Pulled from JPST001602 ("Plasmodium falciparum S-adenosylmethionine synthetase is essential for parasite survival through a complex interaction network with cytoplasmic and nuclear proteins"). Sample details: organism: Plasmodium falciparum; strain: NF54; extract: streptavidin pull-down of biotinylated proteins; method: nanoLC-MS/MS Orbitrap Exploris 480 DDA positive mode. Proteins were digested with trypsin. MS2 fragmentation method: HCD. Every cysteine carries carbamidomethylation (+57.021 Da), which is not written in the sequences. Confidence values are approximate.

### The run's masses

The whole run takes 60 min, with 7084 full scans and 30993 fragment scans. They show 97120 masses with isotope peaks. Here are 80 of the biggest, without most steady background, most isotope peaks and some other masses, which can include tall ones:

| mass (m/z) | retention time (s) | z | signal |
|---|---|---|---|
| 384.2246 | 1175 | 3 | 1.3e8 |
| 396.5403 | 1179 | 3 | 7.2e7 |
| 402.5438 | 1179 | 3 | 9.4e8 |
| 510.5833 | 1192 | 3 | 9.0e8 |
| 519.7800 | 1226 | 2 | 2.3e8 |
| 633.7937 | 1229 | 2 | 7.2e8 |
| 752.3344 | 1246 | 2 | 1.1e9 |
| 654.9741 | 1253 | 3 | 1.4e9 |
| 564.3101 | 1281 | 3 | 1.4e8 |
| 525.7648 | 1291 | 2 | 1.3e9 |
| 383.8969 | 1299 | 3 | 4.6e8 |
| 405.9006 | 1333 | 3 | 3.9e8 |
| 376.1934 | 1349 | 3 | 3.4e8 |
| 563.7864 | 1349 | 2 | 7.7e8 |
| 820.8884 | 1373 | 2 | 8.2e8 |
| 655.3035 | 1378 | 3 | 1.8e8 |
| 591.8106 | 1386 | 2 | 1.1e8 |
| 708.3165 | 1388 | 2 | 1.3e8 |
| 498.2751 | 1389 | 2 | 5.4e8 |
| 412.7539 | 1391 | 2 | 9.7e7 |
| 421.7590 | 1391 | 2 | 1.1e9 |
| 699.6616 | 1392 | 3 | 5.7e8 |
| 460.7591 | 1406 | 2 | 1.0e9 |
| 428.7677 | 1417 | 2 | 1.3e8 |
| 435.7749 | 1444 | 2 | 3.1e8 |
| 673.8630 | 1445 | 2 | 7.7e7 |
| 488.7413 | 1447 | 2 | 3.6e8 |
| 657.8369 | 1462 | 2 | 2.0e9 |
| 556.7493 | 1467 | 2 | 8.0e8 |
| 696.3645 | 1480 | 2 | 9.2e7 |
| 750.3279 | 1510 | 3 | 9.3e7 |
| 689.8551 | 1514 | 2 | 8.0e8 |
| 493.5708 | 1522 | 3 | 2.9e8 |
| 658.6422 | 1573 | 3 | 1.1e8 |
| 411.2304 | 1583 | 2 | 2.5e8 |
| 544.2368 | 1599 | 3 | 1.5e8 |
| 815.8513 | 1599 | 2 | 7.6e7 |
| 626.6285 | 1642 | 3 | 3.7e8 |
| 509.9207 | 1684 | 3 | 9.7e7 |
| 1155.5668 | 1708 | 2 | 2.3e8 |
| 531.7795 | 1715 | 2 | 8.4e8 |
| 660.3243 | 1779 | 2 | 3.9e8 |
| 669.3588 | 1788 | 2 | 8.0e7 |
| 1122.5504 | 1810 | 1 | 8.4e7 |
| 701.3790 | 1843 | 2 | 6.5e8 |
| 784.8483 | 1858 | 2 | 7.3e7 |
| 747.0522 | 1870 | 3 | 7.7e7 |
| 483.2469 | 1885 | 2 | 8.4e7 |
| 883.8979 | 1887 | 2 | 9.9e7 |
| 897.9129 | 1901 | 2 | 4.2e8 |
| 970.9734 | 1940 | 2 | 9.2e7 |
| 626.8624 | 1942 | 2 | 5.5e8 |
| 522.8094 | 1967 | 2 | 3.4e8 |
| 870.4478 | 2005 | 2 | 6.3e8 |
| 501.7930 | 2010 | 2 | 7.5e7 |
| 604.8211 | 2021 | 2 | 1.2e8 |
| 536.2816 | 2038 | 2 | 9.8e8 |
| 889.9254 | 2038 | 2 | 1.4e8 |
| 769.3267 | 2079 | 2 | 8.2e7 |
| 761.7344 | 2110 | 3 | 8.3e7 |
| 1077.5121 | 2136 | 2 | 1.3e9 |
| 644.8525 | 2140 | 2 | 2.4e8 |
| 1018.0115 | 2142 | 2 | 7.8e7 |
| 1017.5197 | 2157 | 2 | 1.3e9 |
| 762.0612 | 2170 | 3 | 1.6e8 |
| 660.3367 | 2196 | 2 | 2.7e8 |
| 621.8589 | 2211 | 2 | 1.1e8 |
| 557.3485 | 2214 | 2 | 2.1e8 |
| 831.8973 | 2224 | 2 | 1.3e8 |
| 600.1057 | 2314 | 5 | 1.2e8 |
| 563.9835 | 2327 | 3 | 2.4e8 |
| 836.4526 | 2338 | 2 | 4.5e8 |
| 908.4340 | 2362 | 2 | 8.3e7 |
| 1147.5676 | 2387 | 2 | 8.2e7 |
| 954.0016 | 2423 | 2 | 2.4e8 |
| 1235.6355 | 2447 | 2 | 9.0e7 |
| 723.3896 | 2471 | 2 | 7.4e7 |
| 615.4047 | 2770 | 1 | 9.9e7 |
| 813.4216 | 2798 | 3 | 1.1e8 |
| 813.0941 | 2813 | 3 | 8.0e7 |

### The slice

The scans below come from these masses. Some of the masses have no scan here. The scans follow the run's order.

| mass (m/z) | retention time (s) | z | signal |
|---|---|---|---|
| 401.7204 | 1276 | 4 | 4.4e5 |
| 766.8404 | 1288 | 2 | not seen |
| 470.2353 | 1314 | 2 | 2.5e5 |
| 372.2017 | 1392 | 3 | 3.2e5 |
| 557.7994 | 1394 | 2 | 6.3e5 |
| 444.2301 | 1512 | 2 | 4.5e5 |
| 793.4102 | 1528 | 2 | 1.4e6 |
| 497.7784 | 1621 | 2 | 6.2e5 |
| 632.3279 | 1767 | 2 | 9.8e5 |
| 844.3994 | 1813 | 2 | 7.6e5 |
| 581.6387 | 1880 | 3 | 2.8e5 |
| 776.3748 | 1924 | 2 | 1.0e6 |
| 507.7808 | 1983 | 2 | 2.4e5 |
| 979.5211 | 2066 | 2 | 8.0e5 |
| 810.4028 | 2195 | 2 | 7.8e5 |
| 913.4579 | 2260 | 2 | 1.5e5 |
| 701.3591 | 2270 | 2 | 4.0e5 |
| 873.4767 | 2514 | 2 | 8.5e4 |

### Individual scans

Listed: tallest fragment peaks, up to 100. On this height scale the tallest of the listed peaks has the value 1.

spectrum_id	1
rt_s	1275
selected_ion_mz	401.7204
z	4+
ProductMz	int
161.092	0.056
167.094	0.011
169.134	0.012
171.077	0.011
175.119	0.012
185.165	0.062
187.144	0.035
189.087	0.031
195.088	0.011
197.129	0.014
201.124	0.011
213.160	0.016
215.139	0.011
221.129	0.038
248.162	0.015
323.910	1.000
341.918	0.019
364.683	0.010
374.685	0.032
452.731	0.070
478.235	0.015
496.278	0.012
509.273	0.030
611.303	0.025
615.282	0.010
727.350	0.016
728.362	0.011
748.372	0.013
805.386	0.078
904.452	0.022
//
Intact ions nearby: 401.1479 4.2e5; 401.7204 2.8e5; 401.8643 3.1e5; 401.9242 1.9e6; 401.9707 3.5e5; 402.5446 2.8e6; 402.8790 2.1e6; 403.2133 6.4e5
Proposed peptide: QTHVTPVLLSHTDR
Reliability: 0.60
Other contenders: n/a
Fragment ions: 175.12: y1, 364.68: y6^2, 615.28: y5, 728.36: y6

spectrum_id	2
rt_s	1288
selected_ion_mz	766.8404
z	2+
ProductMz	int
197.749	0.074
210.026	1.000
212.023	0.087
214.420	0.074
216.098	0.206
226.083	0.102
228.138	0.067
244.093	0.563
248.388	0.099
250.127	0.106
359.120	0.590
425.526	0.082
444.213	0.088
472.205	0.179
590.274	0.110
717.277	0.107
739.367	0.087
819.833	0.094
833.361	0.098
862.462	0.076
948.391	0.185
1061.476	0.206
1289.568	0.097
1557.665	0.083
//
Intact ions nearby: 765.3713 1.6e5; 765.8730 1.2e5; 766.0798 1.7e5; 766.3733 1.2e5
Proposed peptide: NEDIIDNEKDDNV
Reliability: 0.99
Other contenders: n/a
Fragment ions: 216.10: a2, 226.08: b2-H2O, 244.09: b2, 359.12: b3, 472.21: b4, 590.27: y5, 833.36: y7, 948.39: y8, 1061.48: y9, 1289.57: y11

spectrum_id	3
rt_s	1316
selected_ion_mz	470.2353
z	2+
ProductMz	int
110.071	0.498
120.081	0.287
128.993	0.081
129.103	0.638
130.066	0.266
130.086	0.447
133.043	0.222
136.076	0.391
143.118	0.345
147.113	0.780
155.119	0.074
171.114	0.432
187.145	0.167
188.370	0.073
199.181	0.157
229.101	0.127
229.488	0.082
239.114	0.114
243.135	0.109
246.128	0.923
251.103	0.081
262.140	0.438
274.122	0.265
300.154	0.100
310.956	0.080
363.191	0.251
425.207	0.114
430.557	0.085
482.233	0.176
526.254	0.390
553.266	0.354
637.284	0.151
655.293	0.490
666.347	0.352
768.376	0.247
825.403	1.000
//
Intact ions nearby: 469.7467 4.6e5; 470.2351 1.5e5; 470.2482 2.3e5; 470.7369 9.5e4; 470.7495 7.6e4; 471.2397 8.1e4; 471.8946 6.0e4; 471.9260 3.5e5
Proposed peptide: CLIAGYDK
Reliability: 0.99
Other contenders: n/a
Fragment ions: 129.10: y1-H2O, 130.09: y1-NH3, 133.04: a1, 136.08: imm. Y, 147.11: y1, 246.13: a2, 262.14: y2, 274.12: b2, 425.21: y3, 553.27: y5, 666.35: y6

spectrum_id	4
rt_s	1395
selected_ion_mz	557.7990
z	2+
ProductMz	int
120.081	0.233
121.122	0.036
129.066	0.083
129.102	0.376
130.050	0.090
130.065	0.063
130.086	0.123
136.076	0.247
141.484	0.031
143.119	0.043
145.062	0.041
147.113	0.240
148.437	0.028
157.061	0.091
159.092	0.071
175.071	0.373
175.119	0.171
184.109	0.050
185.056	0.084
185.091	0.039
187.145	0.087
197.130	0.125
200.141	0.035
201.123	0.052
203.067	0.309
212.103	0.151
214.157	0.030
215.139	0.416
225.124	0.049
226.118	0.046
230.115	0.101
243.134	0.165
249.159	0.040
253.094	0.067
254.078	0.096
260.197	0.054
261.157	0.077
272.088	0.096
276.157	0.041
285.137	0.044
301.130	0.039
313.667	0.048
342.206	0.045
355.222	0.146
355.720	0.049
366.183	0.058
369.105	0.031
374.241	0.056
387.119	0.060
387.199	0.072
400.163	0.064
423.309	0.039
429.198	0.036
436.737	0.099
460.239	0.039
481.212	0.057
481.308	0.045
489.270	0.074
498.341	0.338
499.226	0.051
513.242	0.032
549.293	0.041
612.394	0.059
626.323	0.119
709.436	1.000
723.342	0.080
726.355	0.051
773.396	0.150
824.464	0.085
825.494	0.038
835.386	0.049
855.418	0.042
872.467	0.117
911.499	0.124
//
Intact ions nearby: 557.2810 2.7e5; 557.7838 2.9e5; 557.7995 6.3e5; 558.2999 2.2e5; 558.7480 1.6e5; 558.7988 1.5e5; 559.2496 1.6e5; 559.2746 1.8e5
Proposed peptide: EIVFHDLNK
Reliability: 0.99
Other contenders: n/a
Fragment ions: 120.08: imm. F, 129.10: y1-H2O, 130.09: y1-NH3, 147.11: y1, 215.14: a2, 225.12: b2-H2O, 243.13: b2, 261.16: y2, 313.67: b5^2, 342.21: b3, 374.24: y3, 387.20: y6^2, 400.16: FHD internal, 436.74: y7^2, 489.27: b4, 549.29: prec-NH3^2, 626.32: b5, 723.34: b6-H2O, 773.40: y6, 872.47: y7
Further peaks fit a co-eluting peptide: DSSDPNPLIR (2+), giving 175.12: y1, 203.07: b2, 498.34: y4, 709.44: y6, 824.46: y7, 911.50: y8

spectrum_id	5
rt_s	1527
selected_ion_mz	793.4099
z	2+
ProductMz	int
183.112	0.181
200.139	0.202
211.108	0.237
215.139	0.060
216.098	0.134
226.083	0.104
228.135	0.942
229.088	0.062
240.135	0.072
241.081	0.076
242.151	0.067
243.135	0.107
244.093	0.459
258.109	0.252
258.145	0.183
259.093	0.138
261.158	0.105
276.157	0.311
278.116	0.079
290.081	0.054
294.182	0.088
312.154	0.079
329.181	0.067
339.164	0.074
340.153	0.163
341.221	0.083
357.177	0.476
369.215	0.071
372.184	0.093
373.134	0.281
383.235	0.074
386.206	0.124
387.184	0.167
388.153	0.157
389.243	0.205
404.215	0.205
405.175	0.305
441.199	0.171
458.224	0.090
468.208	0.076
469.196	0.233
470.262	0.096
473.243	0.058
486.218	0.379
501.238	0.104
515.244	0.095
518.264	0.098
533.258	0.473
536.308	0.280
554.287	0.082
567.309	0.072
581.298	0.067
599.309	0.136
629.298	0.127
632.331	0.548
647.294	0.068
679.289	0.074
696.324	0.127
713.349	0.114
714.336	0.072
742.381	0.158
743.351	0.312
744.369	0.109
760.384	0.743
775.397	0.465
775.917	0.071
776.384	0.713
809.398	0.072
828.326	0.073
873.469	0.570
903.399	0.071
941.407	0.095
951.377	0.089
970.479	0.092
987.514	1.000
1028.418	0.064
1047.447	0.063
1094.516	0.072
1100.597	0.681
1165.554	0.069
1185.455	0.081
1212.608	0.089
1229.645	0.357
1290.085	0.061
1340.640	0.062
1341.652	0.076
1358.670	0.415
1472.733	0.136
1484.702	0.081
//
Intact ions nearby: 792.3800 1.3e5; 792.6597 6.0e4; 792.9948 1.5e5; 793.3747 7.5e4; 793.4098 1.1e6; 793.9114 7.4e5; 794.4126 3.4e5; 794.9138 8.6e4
Proposed peptide: INEELNIQVEQEK
Reliability: 0.99
Other contenders: n/a
Fragment ions: 200.14: a2, 211.11: b2-NH3, 215.14: EL-CO internal, 216.10: NE-CO internal, 226.08: NE-H2O internal, 228.14: b2, 241.08: EE-H2O internal, 242.15: IQ internal, 243.14: EL internal, 244.09: NE internal, 258.11: EQ internal, 258.15: y2-H2O, 259.09: EE internal, 276.16: y2, 329.18: a3, 339.16: b3-H2O, 340.15: b3-NH3, 341.22: LNI internal, 357.18: b3, 372.18: y6-NH3^2, 373.13: NEE internal, 386.21: y3-H2O, 387.18: y3-NH3, 404.22: y3, 458.22: a4, 468.21: b4-H2O, 469.20: b4-NH3, 470.26: ELNI internal, 486.22: b4, 515.24: y4-H2O, 533.26: y4, 581.30: b5-H2O, 599.31: b5, 632.33: y5, 696.32: b6-NH3, 713.35: b6, 742.38: y6-H2O, 743.35: y6-NH3, 760.38: y6, 809.40: b7-NH3, 873.47: y7, 970.48: y8-NH3, 987.51: y8, 1100.60: y9, 1212.61: y10-NH3, 1229.65: y10, 1341.65: y11-NH3, 1358.67: y11, 1472.73: y12

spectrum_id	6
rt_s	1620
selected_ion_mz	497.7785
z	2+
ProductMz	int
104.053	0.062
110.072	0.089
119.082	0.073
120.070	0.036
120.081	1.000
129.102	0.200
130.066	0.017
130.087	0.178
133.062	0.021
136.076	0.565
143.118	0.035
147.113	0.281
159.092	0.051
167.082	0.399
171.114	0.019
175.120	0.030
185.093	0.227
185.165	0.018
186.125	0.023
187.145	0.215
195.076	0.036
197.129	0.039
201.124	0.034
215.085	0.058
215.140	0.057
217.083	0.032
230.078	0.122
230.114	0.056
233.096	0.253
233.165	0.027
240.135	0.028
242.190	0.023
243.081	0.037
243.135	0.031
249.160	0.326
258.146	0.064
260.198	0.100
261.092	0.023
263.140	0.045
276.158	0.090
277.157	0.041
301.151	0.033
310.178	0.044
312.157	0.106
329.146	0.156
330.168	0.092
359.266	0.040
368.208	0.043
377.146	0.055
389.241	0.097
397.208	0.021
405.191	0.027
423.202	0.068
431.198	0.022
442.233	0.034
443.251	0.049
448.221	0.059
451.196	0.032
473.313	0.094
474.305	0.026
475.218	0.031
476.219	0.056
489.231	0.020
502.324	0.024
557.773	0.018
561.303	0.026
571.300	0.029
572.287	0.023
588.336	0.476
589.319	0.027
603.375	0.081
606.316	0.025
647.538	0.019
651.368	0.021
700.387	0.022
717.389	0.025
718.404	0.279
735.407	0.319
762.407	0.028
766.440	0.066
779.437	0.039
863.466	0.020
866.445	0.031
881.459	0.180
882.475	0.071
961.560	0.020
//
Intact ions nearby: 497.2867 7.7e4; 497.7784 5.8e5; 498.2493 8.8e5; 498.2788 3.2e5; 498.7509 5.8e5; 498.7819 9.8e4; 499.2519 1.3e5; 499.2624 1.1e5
Proposed peptide: ISEYLLEK
Reliability: 0.98
Other contenders: n/a
Fragment ions: 129.10: y1-H2O, 130.09: y1-NH3, 136.08: imm. Y, 147.11: y1, 201.12: b2, 258.15: y2-H2O, 276.16: y2, 312.16: b3-H2O, 330.17: b3, 389.24: y3, 475.22: b4-H2O, 502.32: y4, 606.32: b5, 881.46: y7

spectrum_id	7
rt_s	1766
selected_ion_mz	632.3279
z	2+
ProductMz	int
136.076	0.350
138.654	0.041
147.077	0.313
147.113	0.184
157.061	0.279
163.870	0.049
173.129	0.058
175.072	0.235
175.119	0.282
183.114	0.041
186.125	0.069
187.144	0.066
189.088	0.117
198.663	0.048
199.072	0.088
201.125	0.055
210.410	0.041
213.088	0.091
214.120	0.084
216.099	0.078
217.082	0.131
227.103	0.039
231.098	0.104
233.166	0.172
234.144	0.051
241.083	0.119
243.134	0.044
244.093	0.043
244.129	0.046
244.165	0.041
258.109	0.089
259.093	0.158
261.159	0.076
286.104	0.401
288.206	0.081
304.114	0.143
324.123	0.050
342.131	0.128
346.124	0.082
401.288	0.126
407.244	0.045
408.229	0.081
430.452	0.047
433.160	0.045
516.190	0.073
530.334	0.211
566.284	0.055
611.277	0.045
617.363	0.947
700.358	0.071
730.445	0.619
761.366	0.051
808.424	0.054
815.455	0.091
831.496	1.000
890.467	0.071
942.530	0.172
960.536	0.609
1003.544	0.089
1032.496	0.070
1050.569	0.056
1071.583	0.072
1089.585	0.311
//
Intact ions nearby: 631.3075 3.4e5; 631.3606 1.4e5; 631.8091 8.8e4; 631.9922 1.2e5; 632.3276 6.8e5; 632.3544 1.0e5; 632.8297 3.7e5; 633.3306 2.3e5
Proposed peptide: SSEETLSEIIR
Reliability: 0.99
Other contenders: n/a
Fragment ions: 147.08: a2, 157.06: b2-H2O, 173.13: LS-CO internal, 175.07: b2, 175.12: y1, 183.11: LS-H2O internal, 189.09: SE-CO internal, 199.07: SE-H2O internal, 201.13: LS internal, 213.09: ET-H2O internal, 217.08: SE internal, 231.10: ET internal, 241.08: EE-H2O internal, 243.13: EI internal, 259.09: EE internal, 286.10: b3-H2O, 288.21: y2, 304.11: b3, 346.12: SEE internal, 401.29: y3, 407.24: y7-H2O^2, 433.16: b4, 516.19: b5-H2O, 530.33: y4, 617.36: y5, 730.45: y6, 831.50: y7, 942.53: y8-H2O, 960.54: y8, 1071.58: y9-H2O, 1089.59: y9

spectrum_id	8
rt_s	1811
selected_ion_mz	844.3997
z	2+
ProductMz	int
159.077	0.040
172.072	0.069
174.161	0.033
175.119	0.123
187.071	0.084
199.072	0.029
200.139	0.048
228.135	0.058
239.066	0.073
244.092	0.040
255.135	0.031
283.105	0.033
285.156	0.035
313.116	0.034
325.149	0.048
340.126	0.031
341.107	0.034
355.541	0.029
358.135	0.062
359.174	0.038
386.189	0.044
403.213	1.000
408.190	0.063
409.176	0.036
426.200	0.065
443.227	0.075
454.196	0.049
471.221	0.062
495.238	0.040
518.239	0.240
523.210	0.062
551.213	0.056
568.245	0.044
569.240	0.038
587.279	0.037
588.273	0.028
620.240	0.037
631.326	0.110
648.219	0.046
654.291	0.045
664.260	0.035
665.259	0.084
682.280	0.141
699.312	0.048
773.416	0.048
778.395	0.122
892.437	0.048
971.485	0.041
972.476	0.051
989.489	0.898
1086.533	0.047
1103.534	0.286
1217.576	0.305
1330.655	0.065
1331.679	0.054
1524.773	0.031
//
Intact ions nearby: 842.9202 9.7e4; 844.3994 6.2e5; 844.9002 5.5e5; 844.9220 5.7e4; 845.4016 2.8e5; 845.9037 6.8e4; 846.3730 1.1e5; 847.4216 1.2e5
Proposed peptide: GEGNLNNPNFIDPMR
Reliability: 0.99
Other contenders: n/a
Fragment ions: 159.08: a2, 172.07: GN internal, 175.12: y1, 187.07: b2, 200.14: NL-CO internal, 228.14: NL internal, 244.09: b3, 285.16: GNL internal, 340.13: b4-H2O, 341.11: b4-NH3, 358.14: b4, 359.17: PNF internal, 386.19: y3-NH3, 403.21: y3, 443.23: a5, 454.20: b5-NH3, 471.22: b5, 518.24: y4, 568.25: b6-NH3, 631.33: y5, 682.28: b7-NH3, 699.31: b7, 778.40: y6, 892.44: y7, 971.49: y8-H2O, 972.48: y8-NH3, 989.49: y8, 1103.53: y9, 1217.58: y10, 1330.66: y11

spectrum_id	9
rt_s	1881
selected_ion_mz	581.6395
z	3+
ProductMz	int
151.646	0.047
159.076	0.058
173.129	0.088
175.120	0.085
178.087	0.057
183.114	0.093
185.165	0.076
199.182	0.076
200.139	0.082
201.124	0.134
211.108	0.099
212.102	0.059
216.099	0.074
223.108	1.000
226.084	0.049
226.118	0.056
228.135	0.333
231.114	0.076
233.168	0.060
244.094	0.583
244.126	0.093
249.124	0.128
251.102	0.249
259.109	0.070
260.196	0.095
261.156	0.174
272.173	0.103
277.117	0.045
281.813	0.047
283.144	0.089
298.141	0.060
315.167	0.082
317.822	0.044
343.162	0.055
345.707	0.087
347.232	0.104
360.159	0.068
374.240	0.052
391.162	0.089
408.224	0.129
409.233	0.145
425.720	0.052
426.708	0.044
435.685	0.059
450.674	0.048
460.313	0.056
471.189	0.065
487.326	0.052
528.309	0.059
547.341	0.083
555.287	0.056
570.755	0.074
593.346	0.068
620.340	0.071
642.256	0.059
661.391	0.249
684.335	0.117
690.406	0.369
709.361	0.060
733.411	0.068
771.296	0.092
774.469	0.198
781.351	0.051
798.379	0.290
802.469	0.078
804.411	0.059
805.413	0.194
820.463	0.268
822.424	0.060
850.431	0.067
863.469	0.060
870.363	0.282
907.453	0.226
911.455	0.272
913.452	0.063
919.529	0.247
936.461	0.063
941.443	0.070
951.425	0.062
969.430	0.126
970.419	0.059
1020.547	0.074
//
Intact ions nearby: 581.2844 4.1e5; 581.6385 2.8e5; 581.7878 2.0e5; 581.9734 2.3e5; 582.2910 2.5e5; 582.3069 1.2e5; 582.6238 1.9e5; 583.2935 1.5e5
Proposed peptide: VPEHYDEVLNSLSIK
Reliability: 0.90
Other contenders: n/a
Fragment ions: 260.20: y2, 347.23: y3, 435.69: b7^2, 460.31: y4, 547.34: y5, 661.39: y6, 709.36: y12^2, 774.47: y7, 822.42: y14^2, 870.36: b7, 951.43: b8-H2O, 969.43: b8

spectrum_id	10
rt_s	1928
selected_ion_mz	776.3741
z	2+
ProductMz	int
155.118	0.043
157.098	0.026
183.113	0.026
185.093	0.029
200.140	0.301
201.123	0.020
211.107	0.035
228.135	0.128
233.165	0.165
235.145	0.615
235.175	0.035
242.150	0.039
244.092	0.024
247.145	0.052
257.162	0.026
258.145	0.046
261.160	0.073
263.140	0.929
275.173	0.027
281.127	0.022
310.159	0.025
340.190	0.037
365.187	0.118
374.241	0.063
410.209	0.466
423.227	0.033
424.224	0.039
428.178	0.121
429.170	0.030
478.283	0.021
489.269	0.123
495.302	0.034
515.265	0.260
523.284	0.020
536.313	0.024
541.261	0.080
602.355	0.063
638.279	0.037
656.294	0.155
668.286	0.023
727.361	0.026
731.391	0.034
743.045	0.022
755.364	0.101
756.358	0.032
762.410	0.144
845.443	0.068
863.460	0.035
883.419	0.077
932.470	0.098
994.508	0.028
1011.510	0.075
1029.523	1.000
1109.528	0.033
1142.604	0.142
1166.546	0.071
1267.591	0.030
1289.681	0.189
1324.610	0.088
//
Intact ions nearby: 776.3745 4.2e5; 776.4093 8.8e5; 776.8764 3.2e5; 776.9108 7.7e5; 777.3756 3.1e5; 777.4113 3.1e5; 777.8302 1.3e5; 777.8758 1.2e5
Proposed peptide: NLGTGDMTPELFEK
Reliability: 0.99
Other contenders: n/a
Fragment ions: 200.14: a2, 211.11: b2-NH3, 228.14: b2, 257.16: a3, 258.15: y2-H2O, 423.23: y3, 536.31: y4, 762.41: y6, 845.44: y7-H2O, 863.46: y7, 994.51: y8, 1109.53: y9, 1166.55: y10, 1267.59: y11, 1324.61: y12
Further peaks fit a co-eluting peptide: YVFLPSNEIDVQK (2+), giving 263.14: b2, 275.17: y2, 374.24: y3, 410.21: b3, 489.27: y4, 602.36: y5, 932.47: y8, 1029.52: y9, 1289.68: y11

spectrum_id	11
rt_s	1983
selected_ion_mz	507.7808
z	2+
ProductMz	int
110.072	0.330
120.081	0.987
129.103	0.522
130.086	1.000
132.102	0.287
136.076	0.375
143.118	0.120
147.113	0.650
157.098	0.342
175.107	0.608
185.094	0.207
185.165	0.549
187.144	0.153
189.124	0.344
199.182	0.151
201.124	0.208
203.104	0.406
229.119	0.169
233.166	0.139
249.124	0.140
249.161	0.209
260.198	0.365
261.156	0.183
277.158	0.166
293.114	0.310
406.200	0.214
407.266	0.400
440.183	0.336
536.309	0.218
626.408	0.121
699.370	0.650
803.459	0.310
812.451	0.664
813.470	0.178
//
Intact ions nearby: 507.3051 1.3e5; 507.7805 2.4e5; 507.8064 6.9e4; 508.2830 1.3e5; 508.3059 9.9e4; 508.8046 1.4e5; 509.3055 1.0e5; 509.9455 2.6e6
Proposed peptide: TTIYEFLK
Reliability: 0.99
Other contenders: n/a
Fragment ions: 120.08: imm. F, 129.10: y1-H2O, 130.09: y1-NH3, 136.08: imm. Y, 147.11: y1, 175.11: a2, 185.09: b2-H2O, 203.10: b2, 249.16: IY-CO internal, 260.20: y2, 277.16: IY internal, 293.11: YE internal, 406.20: IYE internal, 407.27: y3, 440.18: YEF internal, 536.31: y4, 699.37: y5, 812.45: y6

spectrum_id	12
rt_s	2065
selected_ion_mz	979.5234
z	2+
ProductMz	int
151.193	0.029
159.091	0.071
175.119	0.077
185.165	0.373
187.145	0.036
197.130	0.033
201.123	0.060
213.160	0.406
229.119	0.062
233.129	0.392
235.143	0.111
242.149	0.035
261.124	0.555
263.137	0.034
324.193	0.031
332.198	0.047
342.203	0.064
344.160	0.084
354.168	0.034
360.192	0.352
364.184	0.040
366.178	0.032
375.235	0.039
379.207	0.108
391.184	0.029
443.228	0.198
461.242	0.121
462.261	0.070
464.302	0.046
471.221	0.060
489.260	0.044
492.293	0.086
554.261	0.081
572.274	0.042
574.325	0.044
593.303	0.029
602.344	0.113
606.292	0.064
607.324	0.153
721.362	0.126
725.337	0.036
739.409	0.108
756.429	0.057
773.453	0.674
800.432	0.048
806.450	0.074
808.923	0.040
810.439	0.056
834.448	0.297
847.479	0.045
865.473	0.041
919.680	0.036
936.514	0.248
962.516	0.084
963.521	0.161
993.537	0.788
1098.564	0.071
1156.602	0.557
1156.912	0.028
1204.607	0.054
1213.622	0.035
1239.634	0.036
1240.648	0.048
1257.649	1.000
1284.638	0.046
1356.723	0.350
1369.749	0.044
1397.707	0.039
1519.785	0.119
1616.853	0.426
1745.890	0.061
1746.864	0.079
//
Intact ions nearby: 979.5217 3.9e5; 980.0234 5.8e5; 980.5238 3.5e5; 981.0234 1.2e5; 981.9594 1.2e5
Proposed peptide: IVEPYVTYGYPTLSTVR
Reliability: 0.99
Other contenders: n/a
Fragment ions: 175.12: y1, 185.17: a2, 201.12: VT internal, 213.16: b2, 229.12: VE internal, 233.13: PY-CO internal, 235.14: YV-CO internal, 261.12: PY internal, 263.14: YV internal, 324.19: b3-H2O, 342.20: b3, 360.19: PYV internal, 364.18: YVT internal, 375.24: y3, 461.24: PYVT internal, 756.43: y7-NH3, 773.45: y7, 808.92: y14^2, 936.51: y8, 993.54: y9, 1156.60: y10, 1239.63: y11-H2O, 1257.65: y11, 1356.72: y12, 1519.79: y13, 1745.89: y15

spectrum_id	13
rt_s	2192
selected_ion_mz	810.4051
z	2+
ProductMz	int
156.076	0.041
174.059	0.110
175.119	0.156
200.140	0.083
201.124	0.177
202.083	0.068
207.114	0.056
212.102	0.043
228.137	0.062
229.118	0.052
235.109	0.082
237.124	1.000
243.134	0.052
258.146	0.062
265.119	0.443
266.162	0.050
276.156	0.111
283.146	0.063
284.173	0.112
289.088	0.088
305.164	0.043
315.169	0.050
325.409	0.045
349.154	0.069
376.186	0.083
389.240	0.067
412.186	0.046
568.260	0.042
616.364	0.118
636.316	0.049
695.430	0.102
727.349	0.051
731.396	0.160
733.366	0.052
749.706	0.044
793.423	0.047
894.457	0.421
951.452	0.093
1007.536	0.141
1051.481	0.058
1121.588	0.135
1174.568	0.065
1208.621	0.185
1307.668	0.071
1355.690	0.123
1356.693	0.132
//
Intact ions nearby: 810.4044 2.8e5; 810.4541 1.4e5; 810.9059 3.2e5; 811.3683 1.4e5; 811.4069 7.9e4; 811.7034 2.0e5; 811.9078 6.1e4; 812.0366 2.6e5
Proposed peptide: TYFSNIYDNILEK
Reliability: 0.99
Other contenders: n/a
Fragment ions: 200.14: NI-CO internal, 202.08: SN internal, 207.11: FS-CO internal, 228.14: NI internal, 235.11: FS internal, 237.12: a2, 243.13: LE internal, 258.15: y2-H2O, 265.12: b2, 276.16: y2, 315.17: SNI internal, 349.15: FSN internal, 389.24: y3, 412.19: b3, 616.36: y5, 731.40: y6, 894.46: y7, 1007.54: y8, 1121.59: y9, 1208.62: y10, 1355.69: y11, 1356.69: y11 iso1

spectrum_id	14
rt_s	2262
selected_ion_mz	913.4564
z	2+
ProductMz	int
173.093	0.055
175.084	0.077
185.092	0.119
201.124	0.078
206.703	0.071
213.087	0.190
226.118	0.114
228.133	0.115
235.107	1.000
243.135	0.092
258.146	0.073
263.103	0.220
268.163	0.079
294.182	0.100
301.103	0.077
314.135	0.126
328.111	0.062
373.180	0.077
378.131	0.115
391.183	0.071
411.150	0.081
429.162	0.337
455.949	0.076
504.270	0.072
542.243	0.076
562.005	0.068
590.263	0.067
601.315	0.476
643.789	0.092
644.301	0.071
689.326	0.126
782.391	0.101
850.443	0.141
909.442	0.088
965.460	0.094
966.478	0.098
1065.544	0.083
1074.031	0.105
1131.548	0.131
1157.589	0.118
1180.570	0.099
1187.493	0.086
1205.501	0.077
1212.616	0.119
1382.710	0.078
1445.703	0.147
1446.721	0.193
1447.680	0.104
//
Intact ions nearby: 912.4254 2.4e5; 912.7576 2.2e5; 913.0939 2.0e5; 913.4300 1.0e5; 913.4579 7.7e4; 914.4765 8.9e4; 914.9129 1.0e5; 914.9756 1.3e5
Proposed peptide: INDTPQFYFVPLDEK
Reliability: 0.90
Other contenders: n/a
Fragment ions: 228.13: b2, 258.15: y2-H2O, 391.18: y3, 504.27: y4, 601.32: y5, 1157.59: y9, 1382.71: y11

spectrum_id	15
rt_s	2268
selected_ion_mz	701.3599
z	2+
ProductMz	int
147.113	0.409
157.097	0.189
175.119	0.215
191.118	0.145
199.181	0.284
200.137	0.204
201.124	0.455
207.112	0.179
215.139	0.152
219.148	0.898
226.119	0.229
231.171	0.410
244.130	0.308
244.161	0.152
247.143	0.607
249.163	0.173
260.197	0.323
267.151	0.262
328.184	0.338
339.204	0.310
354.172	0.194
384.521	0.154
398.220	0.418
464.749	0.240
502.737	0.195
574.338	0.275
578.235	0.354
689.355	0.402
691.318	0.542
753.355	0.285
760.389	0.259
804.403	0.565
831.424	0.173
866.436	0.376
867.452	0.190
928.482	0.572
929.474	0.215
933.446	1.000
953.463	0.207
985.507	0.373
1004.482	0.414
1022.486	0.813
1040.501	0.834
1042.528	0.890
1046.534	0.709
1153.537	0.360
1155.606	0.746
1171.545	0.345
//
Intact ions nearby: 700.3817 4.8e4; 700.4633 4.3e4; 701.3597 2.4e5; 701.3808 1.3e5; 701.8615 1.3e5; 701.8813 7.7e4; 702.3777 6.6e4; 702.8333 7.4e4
Proposed peptide: LFHPEEISSMVL
Reliability: 0.99
Other contenders: n/a
Fragment ions: 231.17: y2, 398.22: b3, 753.36: b6, 760.39: y7-H2O, 866.44: b7, 953.46: b8, 1004.48: y9, 1022.49: b9-H2O, 1040.50: b9, 1153.54: b10-H2O, 1171.55: b10

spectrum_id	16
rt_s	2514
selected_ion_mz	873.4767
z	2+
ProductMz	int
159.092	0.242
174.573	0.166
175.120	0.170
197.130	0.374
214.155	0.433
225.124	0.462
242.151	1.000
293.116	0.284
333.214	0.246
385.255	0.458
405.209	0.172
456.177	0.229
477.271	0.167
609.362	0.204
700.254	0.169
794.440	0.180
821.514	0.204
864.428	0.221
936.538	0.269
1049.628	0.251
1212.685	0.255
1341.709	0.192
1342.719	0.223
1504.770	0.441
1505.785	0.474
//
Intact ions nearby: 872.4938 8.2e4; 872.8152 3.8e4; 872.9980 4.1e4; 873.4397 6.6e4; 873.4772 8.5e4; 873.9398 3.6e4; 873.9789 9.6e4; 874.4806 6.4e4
Proposed peptide: IQYEYLDIVYLSVK
Reliability: 0.99
Other contenders: n/a
Fragment ions: 214.16: a2, 225.12: b2-NH3, 242.15: b2, 333.21: y3, 405.21: b3, 456.18: YEY internal, 609.36: y5, 821.51: y7, 936.54: y8, 1049.63: y9, 1212.69: y10, 1341.71: y11, 1342.72: y11 iso1, 1504.77: y12, 1505.79: y12 iso1

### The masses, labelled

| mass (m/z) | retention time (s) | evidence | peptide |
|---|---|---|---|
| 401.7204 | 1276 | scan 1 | QTHVTPVLLSHTDR (uncertain) |
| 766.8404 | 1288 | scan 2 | NEDIIDNEKDDNV |
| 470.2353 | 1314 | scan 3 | CLIAGYDK |
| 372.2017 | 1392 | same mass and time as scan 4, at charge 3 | EIVFHDLNK |
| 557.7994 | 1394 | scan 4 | EIVFHDLNK |
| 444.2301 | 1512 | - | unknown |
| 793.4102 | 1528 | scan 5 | INEELNIQVEQEK |
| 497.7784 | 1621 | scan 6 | ISEYLLEK |
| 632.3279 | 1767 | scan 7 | SSEETLSEIIR |
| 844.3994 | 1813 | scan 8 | GEGNLNNPNFIDPMR |
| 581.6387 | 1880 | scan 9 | VPEHYDEVLNSLSIK |
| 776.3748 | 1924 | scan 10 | NLGTGDMTPELFEK |
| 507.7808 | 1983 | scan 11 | TTIYEFLK |
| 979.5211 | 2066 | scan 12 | IVEPYVTYGYPTLSTVR |
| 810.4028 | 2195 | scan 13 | TYFSNIYDNILEK |
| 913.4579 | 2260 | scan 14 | INDTPQFYFVPLDEK |
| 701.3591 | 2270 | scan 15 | LFHPEEISSMVL |
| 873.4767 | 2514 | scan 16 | IQYEYLDIVYLSVK |